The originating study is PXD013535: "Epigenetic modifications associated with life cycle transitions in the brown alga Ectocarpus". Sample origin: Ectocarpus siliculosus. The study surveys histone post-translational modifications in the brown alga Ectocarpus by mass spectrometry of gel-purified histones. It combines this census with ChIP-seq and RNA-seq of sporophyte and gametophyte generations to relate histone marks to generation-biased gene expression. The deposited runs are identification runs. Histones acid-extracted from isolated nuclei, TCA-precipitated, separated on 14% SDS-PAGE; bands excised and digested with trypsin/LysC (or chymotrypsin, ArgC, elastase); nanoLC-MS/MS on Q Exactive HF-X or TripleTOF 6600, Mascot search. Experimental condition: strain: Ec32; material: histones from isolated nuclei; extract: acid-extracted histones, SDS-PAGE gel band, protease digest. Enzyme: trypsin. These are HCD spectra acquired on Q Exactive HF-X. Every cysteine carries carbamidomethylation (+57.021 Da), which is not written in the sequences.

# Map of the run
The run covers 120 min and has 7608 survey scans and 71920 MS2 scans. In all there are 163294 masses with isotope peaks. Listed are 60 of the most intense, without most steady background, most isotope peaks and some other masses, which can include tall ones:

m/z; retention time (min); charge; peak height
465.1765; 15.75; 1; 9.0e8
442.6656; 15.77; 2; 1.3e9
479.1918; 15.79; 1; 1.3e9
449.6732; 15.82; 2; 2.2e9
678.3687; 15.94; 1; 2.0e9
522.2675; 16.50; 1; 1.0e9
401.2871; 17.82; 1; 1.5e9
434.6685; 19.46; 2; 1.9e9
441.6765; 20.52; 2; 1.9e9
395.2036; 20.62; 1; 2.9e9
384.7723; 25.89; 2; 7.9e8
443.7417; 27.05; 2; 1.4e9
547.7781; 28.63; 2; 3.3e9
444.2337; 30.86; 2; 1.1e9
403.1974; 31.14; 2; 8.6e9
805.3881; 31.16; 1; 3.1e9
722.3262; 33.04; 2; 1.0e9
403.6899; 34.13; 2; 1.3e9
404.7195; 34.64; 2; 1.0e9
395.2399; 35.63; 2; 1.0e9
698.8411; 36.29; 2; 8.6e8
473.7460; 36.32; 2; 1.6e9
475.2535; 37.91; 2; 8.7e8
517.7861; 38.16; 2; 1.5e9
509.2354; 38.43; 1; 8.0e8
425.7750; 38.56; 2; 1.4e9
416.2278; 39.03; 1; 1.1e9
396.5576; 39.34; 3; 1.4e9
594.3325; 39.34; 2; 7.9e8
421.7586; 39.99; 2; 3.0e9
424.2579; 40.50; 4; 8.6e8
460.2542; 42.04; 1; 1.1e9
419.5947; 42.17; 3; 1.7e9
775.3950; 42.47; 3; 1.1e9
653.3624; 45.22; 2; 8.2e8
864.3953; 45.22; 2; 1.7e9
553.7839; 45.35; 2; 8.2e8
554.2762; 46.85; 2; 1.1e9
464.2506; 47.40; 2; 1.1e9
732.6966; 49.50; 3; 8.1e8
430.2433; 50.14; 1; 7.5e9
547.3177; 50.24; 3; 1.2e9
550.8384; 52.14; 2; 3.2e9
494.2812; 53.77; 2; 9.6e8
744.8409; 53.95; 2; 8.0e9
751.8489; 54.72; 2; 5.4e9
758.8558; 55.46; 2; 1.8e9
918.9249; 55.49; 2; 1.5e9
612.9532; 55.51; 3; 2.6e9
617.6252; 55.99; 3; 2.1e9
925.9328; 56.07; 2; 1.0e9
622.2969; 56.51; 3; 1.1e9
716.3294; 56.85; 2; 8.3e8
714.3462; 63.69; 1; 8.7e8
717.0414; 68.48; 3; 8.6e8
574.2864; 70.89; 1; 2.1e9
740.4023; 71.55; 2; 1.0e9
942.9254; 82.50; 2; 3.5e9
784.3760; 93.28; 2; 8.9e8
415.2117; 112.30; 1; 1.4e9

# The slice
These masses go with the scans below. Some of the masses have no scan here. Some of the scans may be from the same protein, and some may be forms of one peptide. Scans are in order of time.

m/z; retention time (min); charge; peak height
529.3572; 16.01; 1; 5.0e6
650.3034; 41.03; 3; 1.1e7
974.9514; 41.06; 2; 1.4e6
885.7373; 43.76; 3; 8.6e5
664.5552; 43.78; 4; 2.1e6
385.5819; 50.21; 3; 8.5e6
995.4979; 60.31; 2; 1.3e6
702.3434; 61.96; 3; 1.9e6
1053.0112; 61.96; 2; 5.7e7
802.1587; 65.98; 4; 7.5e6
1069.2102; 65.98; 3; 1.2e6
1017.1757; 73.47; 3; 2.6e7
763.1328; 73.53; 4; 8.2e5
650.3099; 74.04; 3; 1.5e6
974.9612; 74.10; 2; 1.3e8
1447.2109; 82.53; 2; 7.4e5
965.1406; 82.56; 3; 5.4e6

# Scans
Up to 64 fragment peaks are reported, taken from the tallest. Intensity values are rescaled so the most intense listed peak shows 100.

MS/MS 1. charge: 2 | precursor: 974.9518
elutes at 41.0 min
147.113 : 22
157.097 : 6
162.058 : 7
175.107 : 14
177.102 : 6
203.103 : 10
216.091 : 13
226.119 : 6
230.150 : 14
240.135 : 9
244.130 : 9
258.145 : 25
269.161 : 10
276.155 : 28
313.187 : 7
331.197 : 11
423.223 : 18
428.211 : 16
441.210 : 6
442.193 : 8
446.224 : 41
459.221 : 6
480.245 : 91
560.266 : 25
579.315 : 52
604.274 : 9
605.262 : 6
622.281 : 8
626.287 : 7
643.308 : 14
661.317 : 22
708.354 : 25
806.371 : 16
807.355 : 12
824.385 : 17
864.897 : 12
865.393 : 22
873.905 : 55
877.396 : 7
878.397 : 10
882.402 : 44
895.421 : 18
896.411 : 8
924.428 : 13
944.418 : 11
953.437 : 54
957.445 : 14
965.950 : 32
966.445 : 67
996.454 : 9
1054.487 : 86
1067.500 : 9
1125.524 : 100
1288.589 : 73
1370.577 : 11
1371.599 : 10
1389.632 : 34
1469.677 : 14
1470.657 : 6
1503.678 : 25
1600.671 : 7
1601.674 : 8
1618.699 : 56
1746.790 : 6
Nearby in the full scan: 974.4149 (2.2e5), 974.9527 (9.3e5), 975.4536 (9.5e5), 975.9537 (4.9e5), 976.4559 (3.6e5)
Best hit: TTKDNTYATACE(+14.02)VGFEK
Confidence: fairly high
Source protein: Alkaline phosphatase (Esi_0016_0048, D7FLI4)
Annotated peaks: 147.113: y1, 157.097: int(VG), 175.107: a2, 203.103: b2, 230.150: int(TK), 244.130: int(KD), 258.145: y2-H2O, 276.155: y2, 313.187: b3-H2O, 331.197: b3, 423.223: y3, 428.211: b4-H2O, 446.224: b4, 459.221: int(TKDN), 480.245: y4, 560.266: b5, 579.315: y5, 605.262: b11-H2O^2, 643.308: b6-H2O, 661.317: b6, 806.371: b7-H2O, 807.355: b7-NH3, 824.385: b7, 864.897: y15-H2O^2, 865.393: y15-H2O^2 isotope, 873.905: y15^2, 877.396: b8-H2O, 878.397: b8-NH3, 882.402: y7, 895.421: b8, 924.428: y16^2, 953.437: y8, 965.950: precursor-H2O^2, 966.445: precursor-NH3^2, 996.454: b9, 1054.487: y9, 1067.500: b10, 1125.524: y10, 1288.589: y11, 1370.577: b12, 1389.632: y12, 1503.678: y13, 1601.674: y14-NH3, 1618.699: y14, 1746.790: y15

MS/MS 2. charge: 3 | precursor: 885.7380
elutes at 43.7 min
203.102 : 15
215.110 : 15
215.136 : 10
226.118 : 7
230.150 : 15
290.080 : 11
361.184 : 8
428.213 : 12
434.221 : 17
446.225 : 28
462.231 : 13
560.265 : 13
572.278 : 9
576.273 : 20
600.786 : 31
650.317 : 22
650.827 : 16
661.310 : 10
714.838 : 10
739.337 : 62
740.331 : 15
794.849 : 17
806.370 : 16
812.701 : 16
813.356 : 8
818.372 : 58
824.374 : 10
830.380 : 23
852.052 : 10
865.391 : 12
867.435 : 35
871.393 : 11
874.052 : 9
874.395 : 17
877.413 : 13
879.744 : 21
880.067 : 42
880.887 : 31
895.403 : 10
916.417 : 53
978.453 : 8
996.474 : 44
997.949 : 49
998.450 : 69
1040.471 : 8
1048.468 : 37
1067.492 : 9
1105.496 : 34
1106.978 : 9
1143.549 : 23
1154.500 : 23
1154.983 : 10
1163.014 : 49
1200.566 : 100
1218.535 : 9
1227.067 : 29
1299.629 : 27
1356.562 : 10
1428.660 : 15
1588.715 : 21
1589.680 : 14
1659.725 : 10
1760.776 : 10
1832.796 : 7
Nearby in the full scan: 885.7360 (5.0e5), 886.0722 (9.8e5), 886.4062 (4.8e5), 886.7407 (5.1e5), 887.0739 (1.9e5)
Relative to scan 1, this peptide measures about 706.30 Da heavier. Shared peaks include scan 1's b2, b4, b5, b6, b7, b8, b9 and b10. Shifted by that mass, divided by the ion's charge: scan 1's y7 to 1588.715 (y13 here), y9 to 1760.776 (y15 here), y15^2 to 1227.067 (y21^2 here).
Best hit: TTKDNTYATACEVGFEKYNTADR
Confidence: high
Source protein: Alkaline phosphatase (Esi_0016_0048, D7FLI4)
Annotated peaks: 203.102: b2, 230.150: int(TK), 290.080: int(CE), 361.184: y3, 428.213: b4-H2O, 434.221: y7^2, 446.225: b4, 462.231: y4, 560.265: b5, 572.278: y9^2, 576.273: y5, 600.786: y10^2, 650.317: y11^2, 661.310: b6, 714.838: y12^2, 739.337: y6, 794.849: y13^2, 806.370: b7-H2O, 818.372: y21^3, 824.374: b7, 830.380: b15^2, 852.052: y22^3, 867.435: y7, 877.413: b8-H2O, 879.744: precursor-H2O^3, 880.067: precursor-NH3^3, 880.887: y15^2, 895.403: b8, 916.417: y16^2, 978.453: b9-H2O, 996.474: b9, 997.949: y17^2, 998.450: y17^2 isotope, 1040.471: b18^2, 1048.468: y18^2, 1067.492: b10, 1105.496: y19^2, 1143.549: y9, 1154.500: y20-NH3^2, 1163.014: y20^2, 1200.566: y10, 1218.535: y21-NH3^2, 1227.067: y21^2, 1299.629: y11, 1356.562: b12, 1428.660: y12, 1588.715: y13, 1659.725: b15, 1760.776: y15

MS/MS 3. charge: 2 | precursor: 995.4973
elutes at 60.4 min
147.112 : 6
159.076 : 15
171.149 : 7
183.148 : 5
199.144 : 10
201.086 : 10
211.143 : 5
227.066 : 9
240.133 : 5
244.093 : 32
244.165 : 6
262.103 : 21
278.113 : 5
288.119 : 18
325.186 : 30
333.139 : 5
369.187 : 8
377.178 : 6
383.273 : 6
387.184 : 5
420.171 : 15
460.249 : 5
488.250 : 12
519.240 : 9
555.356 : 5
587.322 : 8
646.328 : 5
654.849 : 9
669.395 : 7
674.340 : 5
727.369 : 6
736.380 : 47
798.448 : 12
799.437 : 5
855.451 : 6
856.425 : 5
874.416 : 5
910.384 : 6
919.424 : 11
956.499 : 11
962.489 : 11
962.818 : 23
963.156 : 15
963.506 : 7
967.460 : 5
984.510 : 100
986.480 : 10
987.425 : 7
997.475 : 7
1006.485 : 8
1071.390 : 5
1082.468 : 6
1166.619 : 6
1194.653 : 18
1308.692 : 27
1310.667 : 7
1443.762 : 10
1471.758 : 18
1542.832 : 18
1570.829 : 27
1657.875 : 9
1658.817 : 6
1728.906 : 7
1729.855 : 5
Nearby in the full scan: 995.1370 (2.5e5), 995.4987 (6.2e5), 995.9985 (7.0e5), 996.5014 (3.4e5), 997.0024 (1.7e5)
Best hit: RILTANEGEPLNYVSAEN
Confidence: high
Source protein: Alkaline phosphatase (Esi_0016_0048, D7FLI4)
Annotated peaks: 159.076: int(SA), 183.148: int(PL-CO), 201.086: int(AE), 211.143: int(PL), 244.093: y2-H2O, 262.103: y2, 278.113: int(NY), 288.119: int(SAE), 325.186: int(PLN), 333.139: y3, 383.273: b3, 387.184: int(VSAE), 420.171: y4, 488.250: int(PLNY), 519.240: y5, 555.356: b5, 587.322: int(PLNYV), 646.328: b12-NH3^2, 654.849: b12^2, 669.395: b6, 727.369: b13-H2O^2, 736.380: b13^2, 798.448: b7, 856.425: b16-NH3^2, 984.510: b9, 986.480: precursor-H2O^2, 1006.485: y9, 1194.653: b11, 1308.692: b12, 1443.762: a13, 1471.758: b13, 1542.832: a14, 1570.829: b14, 1657.875: b15, 1728.906: b16

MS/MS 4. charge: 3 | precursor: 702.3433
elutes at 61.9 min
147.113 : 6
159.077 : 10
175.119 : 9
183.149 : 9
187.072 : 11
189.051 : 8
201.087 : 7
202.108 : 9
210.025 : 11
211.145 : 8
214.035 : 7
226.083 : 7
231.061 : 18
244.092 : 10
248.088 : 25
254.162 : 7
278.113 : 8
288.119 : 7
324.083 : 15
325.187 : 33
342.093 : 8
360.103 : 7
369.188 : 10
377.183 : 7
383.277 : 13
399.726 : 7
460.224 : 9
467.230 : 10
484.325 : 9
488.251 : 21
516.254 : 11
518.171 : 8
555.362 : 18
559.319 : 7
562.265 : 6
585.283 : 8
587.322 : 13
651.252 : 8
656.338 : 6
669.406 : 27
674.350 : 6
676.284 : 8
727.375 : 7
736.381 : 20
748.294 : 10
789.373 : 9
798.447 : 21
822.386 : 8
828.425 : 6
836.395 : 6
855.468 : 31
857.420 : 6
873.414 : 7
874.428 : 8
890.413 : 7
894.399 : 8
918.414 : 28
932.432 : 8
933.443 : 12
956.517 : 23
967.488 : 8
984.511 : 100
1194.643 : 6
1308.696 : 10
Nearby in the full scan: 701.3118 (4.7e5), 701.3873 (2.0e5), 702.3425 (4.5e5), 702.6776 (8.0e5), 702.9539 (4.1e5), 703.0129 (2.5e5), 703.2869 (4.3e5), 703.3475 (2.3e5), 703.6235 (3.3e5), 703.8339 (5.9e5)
Against scan 3, this peptide measures about 115.03 Da heavier. Recurring here: that scan's b3, b5, b6, b7, b9, b11, b12 and b13^2.
Best hit: RILTANEGEPLNYVSAEND
Confidence: high
Source protein: Alkaline phosphatase (Esi_0016_0048, D7FLI4)
Annotated peaks: 159.077: int(SA), 183.149: int(PL-CO), 187.072: int(EG), 201.087: int(AE), 211.145: int(PL), 226.083: int(NE-H2O), 231.061: y2-NH3, 244.092: int(NE), 248.088: y2, 278.113: int(NY), 288.119: int(SAE), 325.187: int(PLN), 360.103: y3-NH3, 377.183: int(NYV), 383.277: b3, 399.726: b7^2, 484.325: b4, 488.251: int(PLNY), 518.171: y5-NH3, 555.362: b5, 587.322: int(PLNYV), 669.406: b6, 674.350: int(PLNYVS), 727.375: b13-H2O^2, 736.381: b13^2, 798.447: b7, 855.468: b8, 956.517: a9, 967.488: b9-NH3, 984.511: b9, 1194.643: b11, 1308.696: b12

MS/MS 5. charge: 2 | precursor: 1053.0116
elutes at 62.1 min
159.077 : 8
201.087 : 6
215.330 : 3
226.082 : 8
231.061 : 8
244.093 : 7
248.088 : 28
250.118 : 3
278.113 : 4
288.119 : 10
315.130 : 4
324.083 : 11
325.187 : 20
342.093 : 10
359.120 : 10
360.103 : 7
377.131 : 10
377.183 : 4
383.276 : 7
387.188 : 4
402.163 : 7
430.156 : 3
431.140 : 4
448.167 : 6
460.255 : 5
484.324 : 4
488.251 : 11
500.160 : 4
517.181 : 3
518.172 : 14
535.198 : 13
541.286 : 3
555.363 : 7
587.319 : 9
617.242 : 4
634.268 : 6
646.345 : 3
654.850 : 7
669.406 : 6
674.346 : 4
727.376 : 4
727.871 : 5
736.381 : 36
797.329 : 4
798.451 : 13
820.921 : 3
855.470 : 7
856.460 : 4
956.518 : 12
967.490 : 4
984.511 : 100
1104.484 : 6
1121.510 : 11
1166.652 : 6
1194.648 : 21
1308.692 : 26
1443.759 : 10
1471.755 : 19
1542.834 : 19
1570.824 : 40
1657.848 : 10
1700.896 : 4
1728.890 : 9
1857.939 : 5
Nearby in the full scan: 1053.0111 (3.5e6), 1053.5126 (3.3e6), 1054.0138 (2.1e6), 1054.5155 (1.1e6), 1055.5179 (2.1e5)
The same neutral mass as scan 4, at another charge and at about the same time. The peaks in common include scan 4's b6, b7, b8, b9, b11, b12, b13^2 and y2.
Best hit: RILTANEGEPLNYVSAEND
Confidence: high
Source protein: Alkaline phosphatase (Esi_0016_0048, D7FLI4)
Annotated peaks: 159.077: int(SA), 201.087: int(AE), 226.082: int(NE-H2O), 231.061: y2-NH3, 244.093: int(NE), 248.088: y2, 250.118: int(NY-CO), 278.113: int(NY), 288.119: int(SAE), 315.130: int(ANE), 325.187: int(PLN), 359.120: y3-H2O, 360.103: y3-NH3, 377.131: y3, 377.183: int(NYV), 383.276: b3, 387.188: int(VSAE), 402.163: int(SAEN), 430.156: y4-H2O, 431.140: y4-NH3, 448.167: y4, 484.324: b4, 488.251: int(PLNY), 518.172: y5-NH3, 535.198: y5, 541.286: b10^2, 555.363: b5, 587.319: int(PLNYV), 617.242: y6-NH3, 634.268: y6, 654.850: b12^2, 669.406: b6, 674.346: int(PLNYVS), 727.376: b13-H2O^2, 727.871: b13-NH3^2, 736.381: b13^2, 797.329: y7, 798.451: b7, 820.921: b15-NH3^2, 855.470: b8, 956.518: a9, 967.490: b9-NH3, 984.511: b9, 1104.484: y10-NH3, 1121.510: y10, 1166.652: a11, 1194.648: b11, 1308.692: b12, 1443.759: a13, 1471.755: b13, 1542.834: a14, 1570.824: b14, 1657.848: b15, 1700.896: a16, 1728.890: b16, 1857.939: b17

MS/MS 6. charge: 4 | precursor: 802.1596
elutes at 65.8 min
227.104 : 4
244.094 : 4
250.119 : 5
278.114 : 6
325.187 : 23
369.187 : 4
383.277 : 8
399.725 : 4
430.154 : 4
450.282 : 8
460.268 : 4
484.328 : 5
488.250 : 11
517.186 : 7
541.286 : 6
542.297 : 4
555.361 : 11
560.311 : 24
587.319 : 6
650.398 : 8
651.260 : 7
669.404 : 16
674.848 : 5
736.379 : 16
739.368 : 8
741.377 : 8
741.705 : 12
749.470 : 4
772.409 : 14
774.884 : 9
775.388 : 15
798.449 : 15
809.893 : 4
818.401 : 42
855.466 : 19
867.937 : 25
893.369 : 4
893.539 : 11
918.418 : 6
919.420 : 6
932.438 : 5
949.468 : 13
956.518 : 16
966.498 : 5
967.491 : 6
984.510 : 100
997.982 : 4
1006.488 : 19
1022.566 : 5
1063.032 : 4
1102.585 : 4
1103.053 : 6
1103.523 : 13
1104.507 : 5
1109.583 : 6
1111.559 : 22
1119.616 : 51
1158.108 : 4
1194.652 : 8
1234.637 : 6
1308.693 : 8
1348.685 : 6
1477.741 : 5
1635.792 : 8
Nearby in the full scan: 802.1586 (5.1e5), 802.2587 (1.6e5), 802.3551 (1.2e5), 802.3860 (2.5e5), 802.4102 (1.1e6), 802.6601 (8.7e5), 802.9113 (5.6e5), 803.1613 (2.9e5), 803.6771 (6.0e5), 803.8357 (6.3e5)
Compared with scan 5, the neutral mass is about 1100.60 Da heavier. The peaks in common include scan 5's b6, b7, b8, b9, b10^2, b11, b12 and b13^2. Shifted by that mass: that scan's y2 to 1348.685 (y12 here), y3 to 1477.741 (y13 here), y5 to 1635.792 (y15 here).
Best hit: RILTANEGEPLNYVSAENDPEGSVSIFKR
Confidence: high
Source protein: Alkaline phosphatase (Esi_0016_0048, D7FLI4)
Annotated peaks: 227.104: int(EP), 244.094: int(NE), 250.119: int(NY-CO), 278.114: int(NY), 325.187: int(PLN), 383.277: b3, 399.725: b7^2, 430.154: int(NEGE), 450.282: y3, 484.328: b4, 488.250: int(PLNY), 541.286: b10^2, 555.361: b5, 560.311: y10^2, 587.319: int(PLNYV), 650.398: y5, 669.404: b6, 674.848: y12^2, 736.379: b13^2, 739.368: y13^2, 741.377: y20^3, 741.705: y20^3 isotope, 749.470: y6, 774.884: y14^2, 775.388: y14^2 isotope, 798.449: b7, 809.893: y15-NH3^2, 818.401: y15^2, 855.466: b8, 867.937: y16^2, 949.468: y17^2, 956.518: a9, 966.498: b9-H2O, 967.491: b9-NH3, 984.510: b9, 997.982: y18-NH3^2, 1006.488: y18^2, 1022.566: y9, 1063.032: y19^2, 1102.585: y10-NH3, 1103.053: y20-NH3^2, 1111.559: y20^2, 1119.616: y10, 1194.652: b11, 1234.637: y11, 1308.693: b12, 1348.685: y12, 1477.741: y13, 1635.792: y15

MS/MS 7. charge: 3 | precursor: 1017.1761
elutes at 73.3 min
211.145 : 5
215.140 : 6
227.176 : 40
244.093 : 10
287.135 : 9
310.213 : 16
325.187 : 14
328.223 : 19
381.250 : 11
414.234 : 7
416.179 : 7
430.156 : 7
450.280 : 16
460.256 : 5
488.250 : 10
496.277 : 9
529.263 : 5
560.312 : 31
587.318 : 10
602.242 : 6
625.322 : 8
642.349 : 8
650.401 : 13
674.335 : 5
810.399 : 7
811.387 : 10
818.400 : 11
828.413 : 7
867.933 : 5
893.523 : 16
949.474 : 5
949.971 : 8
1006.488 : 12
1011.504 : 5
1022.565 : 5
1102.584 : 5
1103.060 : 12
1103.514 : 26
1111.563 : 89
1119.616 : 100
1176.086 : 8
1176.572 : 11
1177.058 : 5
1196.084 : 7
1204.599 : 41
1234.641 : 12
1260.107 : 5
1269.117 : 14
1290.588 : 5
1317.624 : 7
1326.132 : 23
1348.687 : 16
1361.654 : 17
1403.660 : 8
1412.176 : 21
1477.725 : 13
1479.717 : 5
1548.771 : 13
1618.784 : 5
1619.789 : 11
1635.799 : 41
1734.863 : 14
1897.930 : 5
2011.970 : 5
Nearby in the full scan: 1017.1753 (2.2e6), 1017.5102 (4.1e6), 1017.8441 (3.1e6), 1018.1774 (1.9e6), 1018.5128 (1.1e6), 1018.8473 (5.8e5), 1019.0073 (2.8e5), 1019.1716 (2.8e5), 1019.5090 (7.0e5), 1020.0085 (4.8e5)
Relative to scan 6, the neutral mass is about 156.10 Da lighter. The peaks in common include that scan's y12, y13, y15, y15^2, y16^2, y17^2, y18^2 and y20^2. Shifted by that mass: that scan's b3 to 227.176 (b2 here), b4 to 328.223 (b3 here), b7 to 642.349 (b6 here), b9 to 828.413 (b8 here).
Best hit: ILTANEGEPLNYVSAENDPEGSVSIFKR
Confidence: high
Source protein: Alkaline phosphatase (Esi_0016_0048, D7FLI4)
Annotated peaks: 211.145: int(PL), 215.140: int(LT), 227.176: b2, 244.093: int(NE), 287.135: int(TAN), 310.213: b3-H2O, 325.187: int(PLN), 328.223: b3, 381.250: b4-H2O, 416.179: int(TANE), 430.156: int(NEGE), 450.280: y3, 488.250: int(PLNY), 496.277: b5-NH3, 560.312: y10^2, 587.318: int(PLNYV), 625.322: b6-NH3, 642.349: b6, 650.401: y5, 810.399: b8-H2O, 811.387: b8-NH3, 818.400: y15^2, 828.413: b8, 867.933: y16^2, 893.523: y8, 949.474: y17^2, 949.971: y17^2 isotope, 1006.488: y18^2, 1011.504: precursor-NH3^3, 1022.565: y9, 1102.584: y10-NH3, 1103.060: y20-NH3^2, 1111.563: y20^2, 1119.616: y10, 1176.086: y21^2, 1196.084: y22-NH3^2, 1204.599: y22^2, 1234.641: y11, 1260.107: y23-H2O^2, 1269.117: y23^2, 1317.624: y24-NH3^2, 1326.132: y24^2, 1348.687: y12, 1361.654: y25^2, 1403.660: y26-NH3^2, 1412.176: y26^2, 1477.725: y13, 1548.771: y14, 1618.784: y15-NH3, 1635.799: y15, 1734.863: y16, 1897.930: y17, 2011.970: y18

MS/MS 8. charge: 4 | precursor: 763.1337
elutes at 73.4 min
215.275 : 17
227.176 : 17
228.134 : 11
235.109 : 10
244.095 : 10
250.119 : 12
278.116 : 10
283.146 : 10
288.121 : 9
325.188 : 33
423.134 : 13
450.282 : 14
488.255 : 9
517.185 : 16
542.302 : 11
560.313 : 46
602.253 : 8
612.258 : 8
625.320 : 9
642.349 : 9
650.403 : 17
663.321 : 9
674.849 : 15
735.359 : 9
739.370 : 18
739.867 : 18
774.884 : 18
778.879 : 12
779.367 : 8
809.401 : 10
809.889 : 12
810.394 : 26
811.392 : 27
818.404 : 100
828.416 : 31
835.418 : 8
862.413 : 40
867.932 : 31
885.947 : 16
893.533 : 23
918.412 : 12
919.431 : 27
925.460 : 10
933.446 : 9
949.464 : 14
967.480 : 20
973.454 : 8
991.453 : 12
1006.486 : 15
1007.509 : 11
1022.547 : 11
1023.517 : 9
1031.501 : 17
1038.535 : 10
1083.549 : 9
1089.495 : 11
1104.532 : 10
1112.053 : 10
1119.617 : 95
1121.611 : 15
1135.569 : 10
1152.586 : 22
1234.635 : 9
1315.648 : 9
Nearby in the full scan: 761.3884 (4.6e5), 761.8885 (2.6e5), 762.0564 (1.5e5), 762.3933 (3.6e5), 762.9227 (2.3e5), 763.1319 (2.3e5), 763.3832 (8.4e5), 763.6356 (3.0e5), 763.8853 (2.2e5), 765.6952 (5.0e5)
The same neutral mass as scan 7, in a different charge state and at about the same time. The peaks in common include that scan's y9, y10, y10^2, y11, y15^2, y16^2, y17^2 and y18^2.
Best hit: ILTANEGEPLNYVSAENDPEGSVSIFKR
Confidence: high
Source protein: Alkaline phosphatase (Esi_0016_0048, D7FLI4)
Annotated peaks: 227.176: b2, 228.134: int(LN), 244.095: int(NE), 250.119: int(NY-CO), 278.116: int(NY), 288.121: int(SAE), 325.188: int(PLN), 450.282: y3, 560.313: y10^2, 625.320: b6-NH3, 642.349: b6, 650.403: y5, 674.849: y12^2, 739.370: y13^2, 739.867: y13^2 isotope, 774.884: y14^2, 809.401: y15-H2O^2, 809.889: y15-NH3^2, 810.394: b8-H2O, 811.392: b8-NH3, 818.404: y15^2, 828.416: b8, 867.932: y16^2, 893.533: y8, 925.460: b9, 949.464: y17^2, 1006.486: y18^2, 1022.547: y9, 1038.535: b10, 1119.617: y10, 1135.569: b11-NH3, 1152.586: b11, 1234.635: y11, 1315.648: b12

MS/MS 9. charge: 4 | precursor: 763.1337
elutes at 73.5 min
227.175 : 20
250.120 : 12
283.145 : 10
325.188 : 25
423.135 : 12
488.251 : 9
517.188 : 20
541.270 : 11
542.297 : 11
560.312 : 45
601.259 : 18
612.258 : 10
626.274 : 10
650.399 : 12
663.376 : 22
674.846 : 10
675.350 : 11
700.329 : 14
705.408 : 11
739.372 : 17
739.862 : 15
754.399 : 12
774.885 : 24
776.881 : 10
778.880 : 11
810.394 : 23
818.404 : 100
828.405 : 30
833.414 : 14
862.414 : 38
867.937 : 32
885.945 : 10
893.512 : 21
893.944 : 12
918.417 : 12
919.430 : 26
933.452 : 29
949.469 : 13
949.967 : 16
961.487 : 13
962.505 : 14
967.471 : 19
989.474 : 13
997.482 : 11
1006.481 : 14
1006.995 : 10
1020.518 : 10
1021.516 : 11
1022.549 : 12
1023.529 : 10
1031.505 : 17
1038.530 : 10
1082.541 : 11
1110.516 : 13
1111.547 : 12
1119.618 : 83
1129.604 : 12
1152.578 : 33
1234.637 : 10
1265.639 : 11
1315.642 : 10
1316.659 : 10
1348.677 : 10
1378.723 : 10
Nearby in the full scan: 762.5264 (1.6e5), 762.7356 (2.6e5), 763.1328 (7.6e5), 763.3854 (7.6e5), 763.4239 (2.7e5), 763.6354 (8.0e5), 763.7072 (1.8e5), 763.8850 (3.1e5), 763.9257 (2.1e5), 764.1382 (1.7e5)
The same precursor as scan 8 and at about the same time. Shared peaks include scan 8's y11, y12^2, y13^2, y14^2, y15^2, y16^2, y17^2 and y18^2.
Best hit: ILTANEGEPLNYVSAENDPEGSVSIFKR
Confidence: high
Source protein: Alkaline phosphatase (Esi_0016_0048, D7FLI4)
Annotated peaks: 227.175: b2, 325.188: int(PLN), 488.251: int(PLNY), 560.312: y10^2, 650.399: y5, 674.846: y12^2, 675.350: y12^2 isotope, 739.372: y13^2, 774.885: y14^2, 810.394: b8-H2O, 818.404: y15^2, 828.405: b8, 867.937: y16^2, 893.512: y8, 949.469: y17^2, 949.967: y17^2 isotope, 997.482: y18-H2O^2, 1006.481: y18^2, 1020.518: b10-H2O, 1021.516: b10-NH3, 1022.549: y9, 1038.530: b10, 1111.547: y20^2, 1119.618: y10, 1152.578: b11, 1234.637: y11, 1315.642: b12, 1348.677: y12

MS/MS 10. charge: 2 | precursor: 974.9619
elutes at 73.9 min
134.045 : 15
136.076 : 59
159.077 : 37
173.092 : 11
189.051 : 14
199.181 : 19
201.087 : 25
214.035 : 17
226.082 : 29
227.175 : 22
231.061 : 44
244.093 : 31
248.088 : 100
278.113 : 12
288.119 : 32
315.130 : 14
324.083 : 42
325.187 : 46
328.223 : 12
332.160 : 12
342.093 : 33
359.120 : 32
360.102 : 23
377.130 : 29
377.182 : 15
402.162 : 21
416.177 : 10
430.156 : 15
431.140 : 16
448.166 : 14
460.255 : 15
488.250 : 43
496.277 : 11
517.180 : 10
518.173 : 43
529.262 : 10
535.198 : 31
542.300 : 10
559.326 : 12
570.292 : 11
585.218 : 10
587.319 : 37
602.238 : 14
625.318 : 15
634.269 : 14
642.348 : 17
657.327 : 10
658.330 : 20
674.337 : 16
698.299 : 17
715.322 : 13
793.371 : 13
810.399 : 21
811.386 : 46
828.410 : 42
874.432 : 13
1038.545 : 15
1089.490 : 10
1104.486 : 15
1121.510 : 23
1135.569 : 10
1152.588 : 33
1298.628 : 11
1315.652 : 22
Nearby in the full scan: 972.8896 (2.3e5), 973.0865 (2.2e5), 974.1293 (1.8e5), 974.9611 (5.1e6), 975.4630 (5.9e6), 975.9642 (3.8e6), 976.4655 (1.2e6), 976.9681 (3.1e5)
Compared with scan 4, this peptide measures about 156.10 Da lighter. Shared peaks include scan 4's y2. Shifted by that mass: scan 4's b3 to 227.175 (b2 here), b4 to 328.223 (b3 here), b7 to 642.348 (b6 here), b9 to 828.410 (b8 here), b11 to 1038.545 (b10 here).
Best hit: ILTANEGEPLNYVSAEND
Confidence: high
Source protein: Alkaline phosphatase (Esi_0016_0048, D7FLI4)
Annotated peaks: 134.045: y1, 136.076: Imm-Y, 159.077: int(SA), 173.092: int(TA), 199.181: a2, 201.087: int(AE), 226.082: int(NE-H2O), 227.175: b2, 231.061: y2-NH3, 244.093: int(NE), 248.088: y2, 278.113: int(NY), 288.119: int(SAE), 315.130: int(ANE), 325.187: int(PLN), 328.223: b3, 359.120: y3-H2O, 360.102: y3-NH3, 377.130: y3, 377.182: int(NYV), 402.162: int(SAEN), 416.177: int(TANE), 430.156: y4-H2O, 431.140: y4-NH3, 448.166: y4, 488.250: int(PLNY), 496.277: b5-NH3, 518.173: y5-NH3, 535.198: y5, 587.319: int(PLNYV), 625.318: b6-NH3, 634.269: y6, 642.348: b6, 810.399: b8-H2O, 811.386: b8-NH3, 828.410: b8, 1038.545: b10, 1104.486: y10-NH3, 1121.510: y10, 1135.569: b11-NH3, 1152.588: b11, 1298.628: b12-NH3, 1315.652: b12

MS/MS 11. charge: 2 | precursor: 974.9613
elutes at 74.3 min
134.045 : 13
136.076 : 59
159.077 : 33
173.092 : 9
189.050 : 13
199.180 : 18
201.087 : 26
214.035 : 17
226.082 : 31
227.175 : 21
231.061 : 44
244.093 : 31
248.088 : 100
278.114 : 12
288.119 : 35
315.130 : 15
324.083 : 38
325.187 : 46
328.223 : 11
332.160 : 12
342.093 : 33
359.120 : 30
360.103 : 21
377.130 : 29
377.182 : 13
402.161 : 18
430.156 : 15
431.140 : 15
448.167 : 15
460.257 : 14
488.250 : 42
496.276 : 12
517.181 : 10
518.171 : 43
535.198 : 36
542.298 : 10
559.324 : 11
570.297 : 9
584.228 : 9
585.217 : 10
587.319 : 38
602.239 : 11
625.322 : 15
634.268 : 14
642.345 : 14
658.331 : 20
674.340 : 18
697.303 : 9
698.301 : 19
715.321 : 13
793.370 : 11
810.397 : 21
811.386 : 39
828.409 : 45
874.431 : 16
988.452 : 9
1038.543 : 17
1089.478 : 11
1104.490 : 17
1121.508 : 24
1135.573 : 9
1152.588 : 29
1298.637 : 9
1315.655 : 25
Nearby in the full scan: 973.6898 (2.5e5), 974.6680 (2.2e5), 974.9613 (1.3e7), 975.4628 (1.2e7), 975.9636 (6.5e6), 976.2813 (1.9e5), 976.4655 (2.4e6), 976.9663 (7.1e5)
The same precursor as scan 10 and at about the same time. Recurring here: scan 10's b12, y1, y2, y3, y4, y5, y6 and y10.
Best hit: ILTANEGEPLNYVSAEND
Confidence: high
Source protein: Alkaline phosphatase (Esi_0016_0048, D7FLI4)
Annotated peaks: 134.045: y1, 136.076: Imm-Y, 159.077: int(SA), 173.092: int(TA), 199.180: a2, 201.087: int(AE), 226.082: int(NE-H2O), 227.175: b2, 231.061: y2-NH3, 244.093: int(NE), 248.088: y2, 278.114: int(NY), 288.119: int(SAE), 315.130: int(ANE), 325.187: int(PLN), 328.223: b3, 359.120: y3-H2O, 360.103: y3-NH3, 377.130: y3, 377.182: int(NYV), 402.161: int(SAEN), 430.156: y4-H2O, 431.140: y4-NH3, 448.167: y4, 488.250: int(PLNY), 496.276: b5-NH3, 518.171: y5-NH3, 535.198: y5, 587.319: int(PLNYV), 625.322: b6-NH3, 634.268: y6, 642.345: b6, 810.397: b8-H2O, 811.386: b8-NH3, 828.409: b8, 1038.543: b10, 1104.490: y10-NH3, 1121.508: y10, 1152.588: b11, 1298.637: b12-NH3, 1315.655: b12

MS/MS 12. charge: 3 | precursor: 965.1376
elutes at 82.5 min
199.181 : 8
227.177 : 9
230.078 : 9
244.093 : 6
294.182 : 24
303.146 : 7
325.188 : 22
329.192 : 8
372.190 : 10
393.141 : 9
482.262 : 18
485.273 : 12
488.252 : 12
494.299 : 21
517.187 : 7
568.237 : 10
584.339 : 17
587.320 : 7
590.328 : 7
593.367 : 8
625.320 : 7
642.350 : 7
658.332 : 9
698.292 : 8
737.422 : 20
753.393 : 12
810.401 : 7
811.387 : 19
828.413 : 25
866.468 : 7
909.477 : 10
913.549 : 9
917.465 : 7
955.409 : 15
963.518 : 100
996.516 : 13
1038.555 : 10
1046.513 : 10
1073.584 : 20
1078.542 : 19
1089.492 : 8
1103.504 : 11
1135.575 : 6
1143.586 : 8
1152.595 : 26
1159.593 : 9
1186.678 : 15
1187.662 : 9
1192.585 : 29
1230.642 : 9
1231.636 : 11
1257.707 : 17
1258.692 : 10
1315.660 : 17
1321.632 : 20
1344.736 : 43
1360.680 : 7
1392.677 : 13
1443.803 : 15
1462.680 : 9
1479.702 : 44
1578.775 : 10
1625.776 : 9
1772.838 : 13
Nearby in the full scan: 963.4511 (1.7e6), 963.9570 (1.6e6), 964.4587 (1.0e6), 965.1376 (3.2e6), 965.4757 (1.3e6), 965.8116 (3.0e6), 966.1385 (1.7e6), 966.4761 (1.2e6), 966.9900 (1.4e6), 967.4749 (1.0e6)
Compared with scan 8, this peptide measures about 156.11 Da lighter. The peaks in common include scan 8's b2, b6, b8, b10, b11 and b12. Shifted by that mass, divided by the ion's charge: scan 8's y5 to 494.299 (y4 here), y8 to 737.422 (y7 here), y10 to 963.518 (y9 here), y10^2 to 482.262 (y9^2 here), y11 to 1078.542 (y10 here).
Best hit: ILTANEGEPLNYVSAENDPEGSVSIFK
Confidence: high
Source protein: Alkaline phosphatase (Esi_0016_0048, D7FLI4)
Annotated peaks: 199.181: a2, 227.177: b2, 230.078: int(ND), 244.093: int(NE), 294.182: y2, 325.188: int(PLN), 482.262: y9^2, 488.252: int(PLNY), 494.299: y4, 587.320: int(PLNYV), 593.367: y5, 625.320: b6-NH3, 642.350: b6, 737.422: y7, 810.401: b8-H2O, 811.387: b8-NH3, 828.413: b8, 866.468: y8, 963.518: y9, 1038.555: b10, 1078.542: y10, 1135.575: b11-NH3, 1152.595: b11, 1192.585: y11, 1315.660: b12, 1321.632: y12, 1392.677: y13, 1462.680: y14-NH3, 1479.702: y14, 1578.775: y15

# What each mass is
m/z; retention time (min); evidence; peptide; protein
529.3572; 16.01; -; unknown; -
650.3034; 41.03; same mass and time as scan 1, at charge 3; TTKDNTYATACE(+14.02)VGFEK; Alkaline phosphatase (D7FLI4)
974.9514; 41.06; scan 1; TTKDNTYATACE(+14.02)VGFEK; Alkaline phosphatase (D7FLI4)
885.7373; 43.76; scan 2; TTKDNTYATACEVGFEKYNTADR; Alkaline phosphatase (D7FLI4)
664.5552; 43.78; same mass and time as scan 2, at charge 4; TTKDNTYATACEVGFEKYNTADR; Alkaline phosphatase (D7FLI4)
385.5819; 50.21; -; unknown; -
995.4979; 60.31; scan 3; RILTANEGEPLNYVSAEN; Alkaline phosphatase (D7FLI4)
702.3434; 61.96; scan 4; RILTANEGEPLNYVSAEND; Alkaline phosphatase (D7FLI4)
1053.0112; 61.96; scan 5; RILTANEGEPLNYVSAEND; Alkaline phosphatase (D7FLI4)
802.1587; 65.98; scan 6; RILTANEGEPLNYVSAENDPEGSVSIFKR; Alkaline phosphatase (D7FLI4)
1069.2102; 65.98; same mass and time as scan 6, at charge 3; RILTANEGEPLNYVSAENDPEGSVSIFKR; Alkaline phosphatase (D7FLI4)
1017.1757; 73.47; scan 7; ILTANEGEPLNYVSAENDPEGSVSIFKR; Alkaline phosphatase (D7FLI4)
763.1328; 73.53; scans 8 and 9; ILTANEGEPLNYVSAENDPEGSVSIFKR; Alkaline phosphatase (D7FLI4)
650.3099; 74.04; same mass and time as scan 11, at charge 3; ILTANEGEPLNYVSAEND; Alkaline phosphatase (D7FLI4)
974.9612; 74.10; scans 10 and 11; ILTANEGEPLNYVSAEND; Alkaline phosphatase (D7FLI4)
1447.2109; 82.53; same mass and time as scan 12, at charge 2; ILTANEGEPLNYVSAENDPEGSVSIFK; Alkaline phosphatase (D7FLI4)
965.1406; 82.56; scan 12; ILTANEGEPLNYVSAENDPEGSVSIFK; Alkaline phosphatase (D7FLI4)

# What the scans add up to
- Scans 1, 2, 3, 4, 5, 6, 7, 8, 9, 10, 11 and 12: 8 peptides of Alkaline phosphatase (Esi_0016_0048, D7FLI4). These scans cover residues 128-179 of its 503 residues.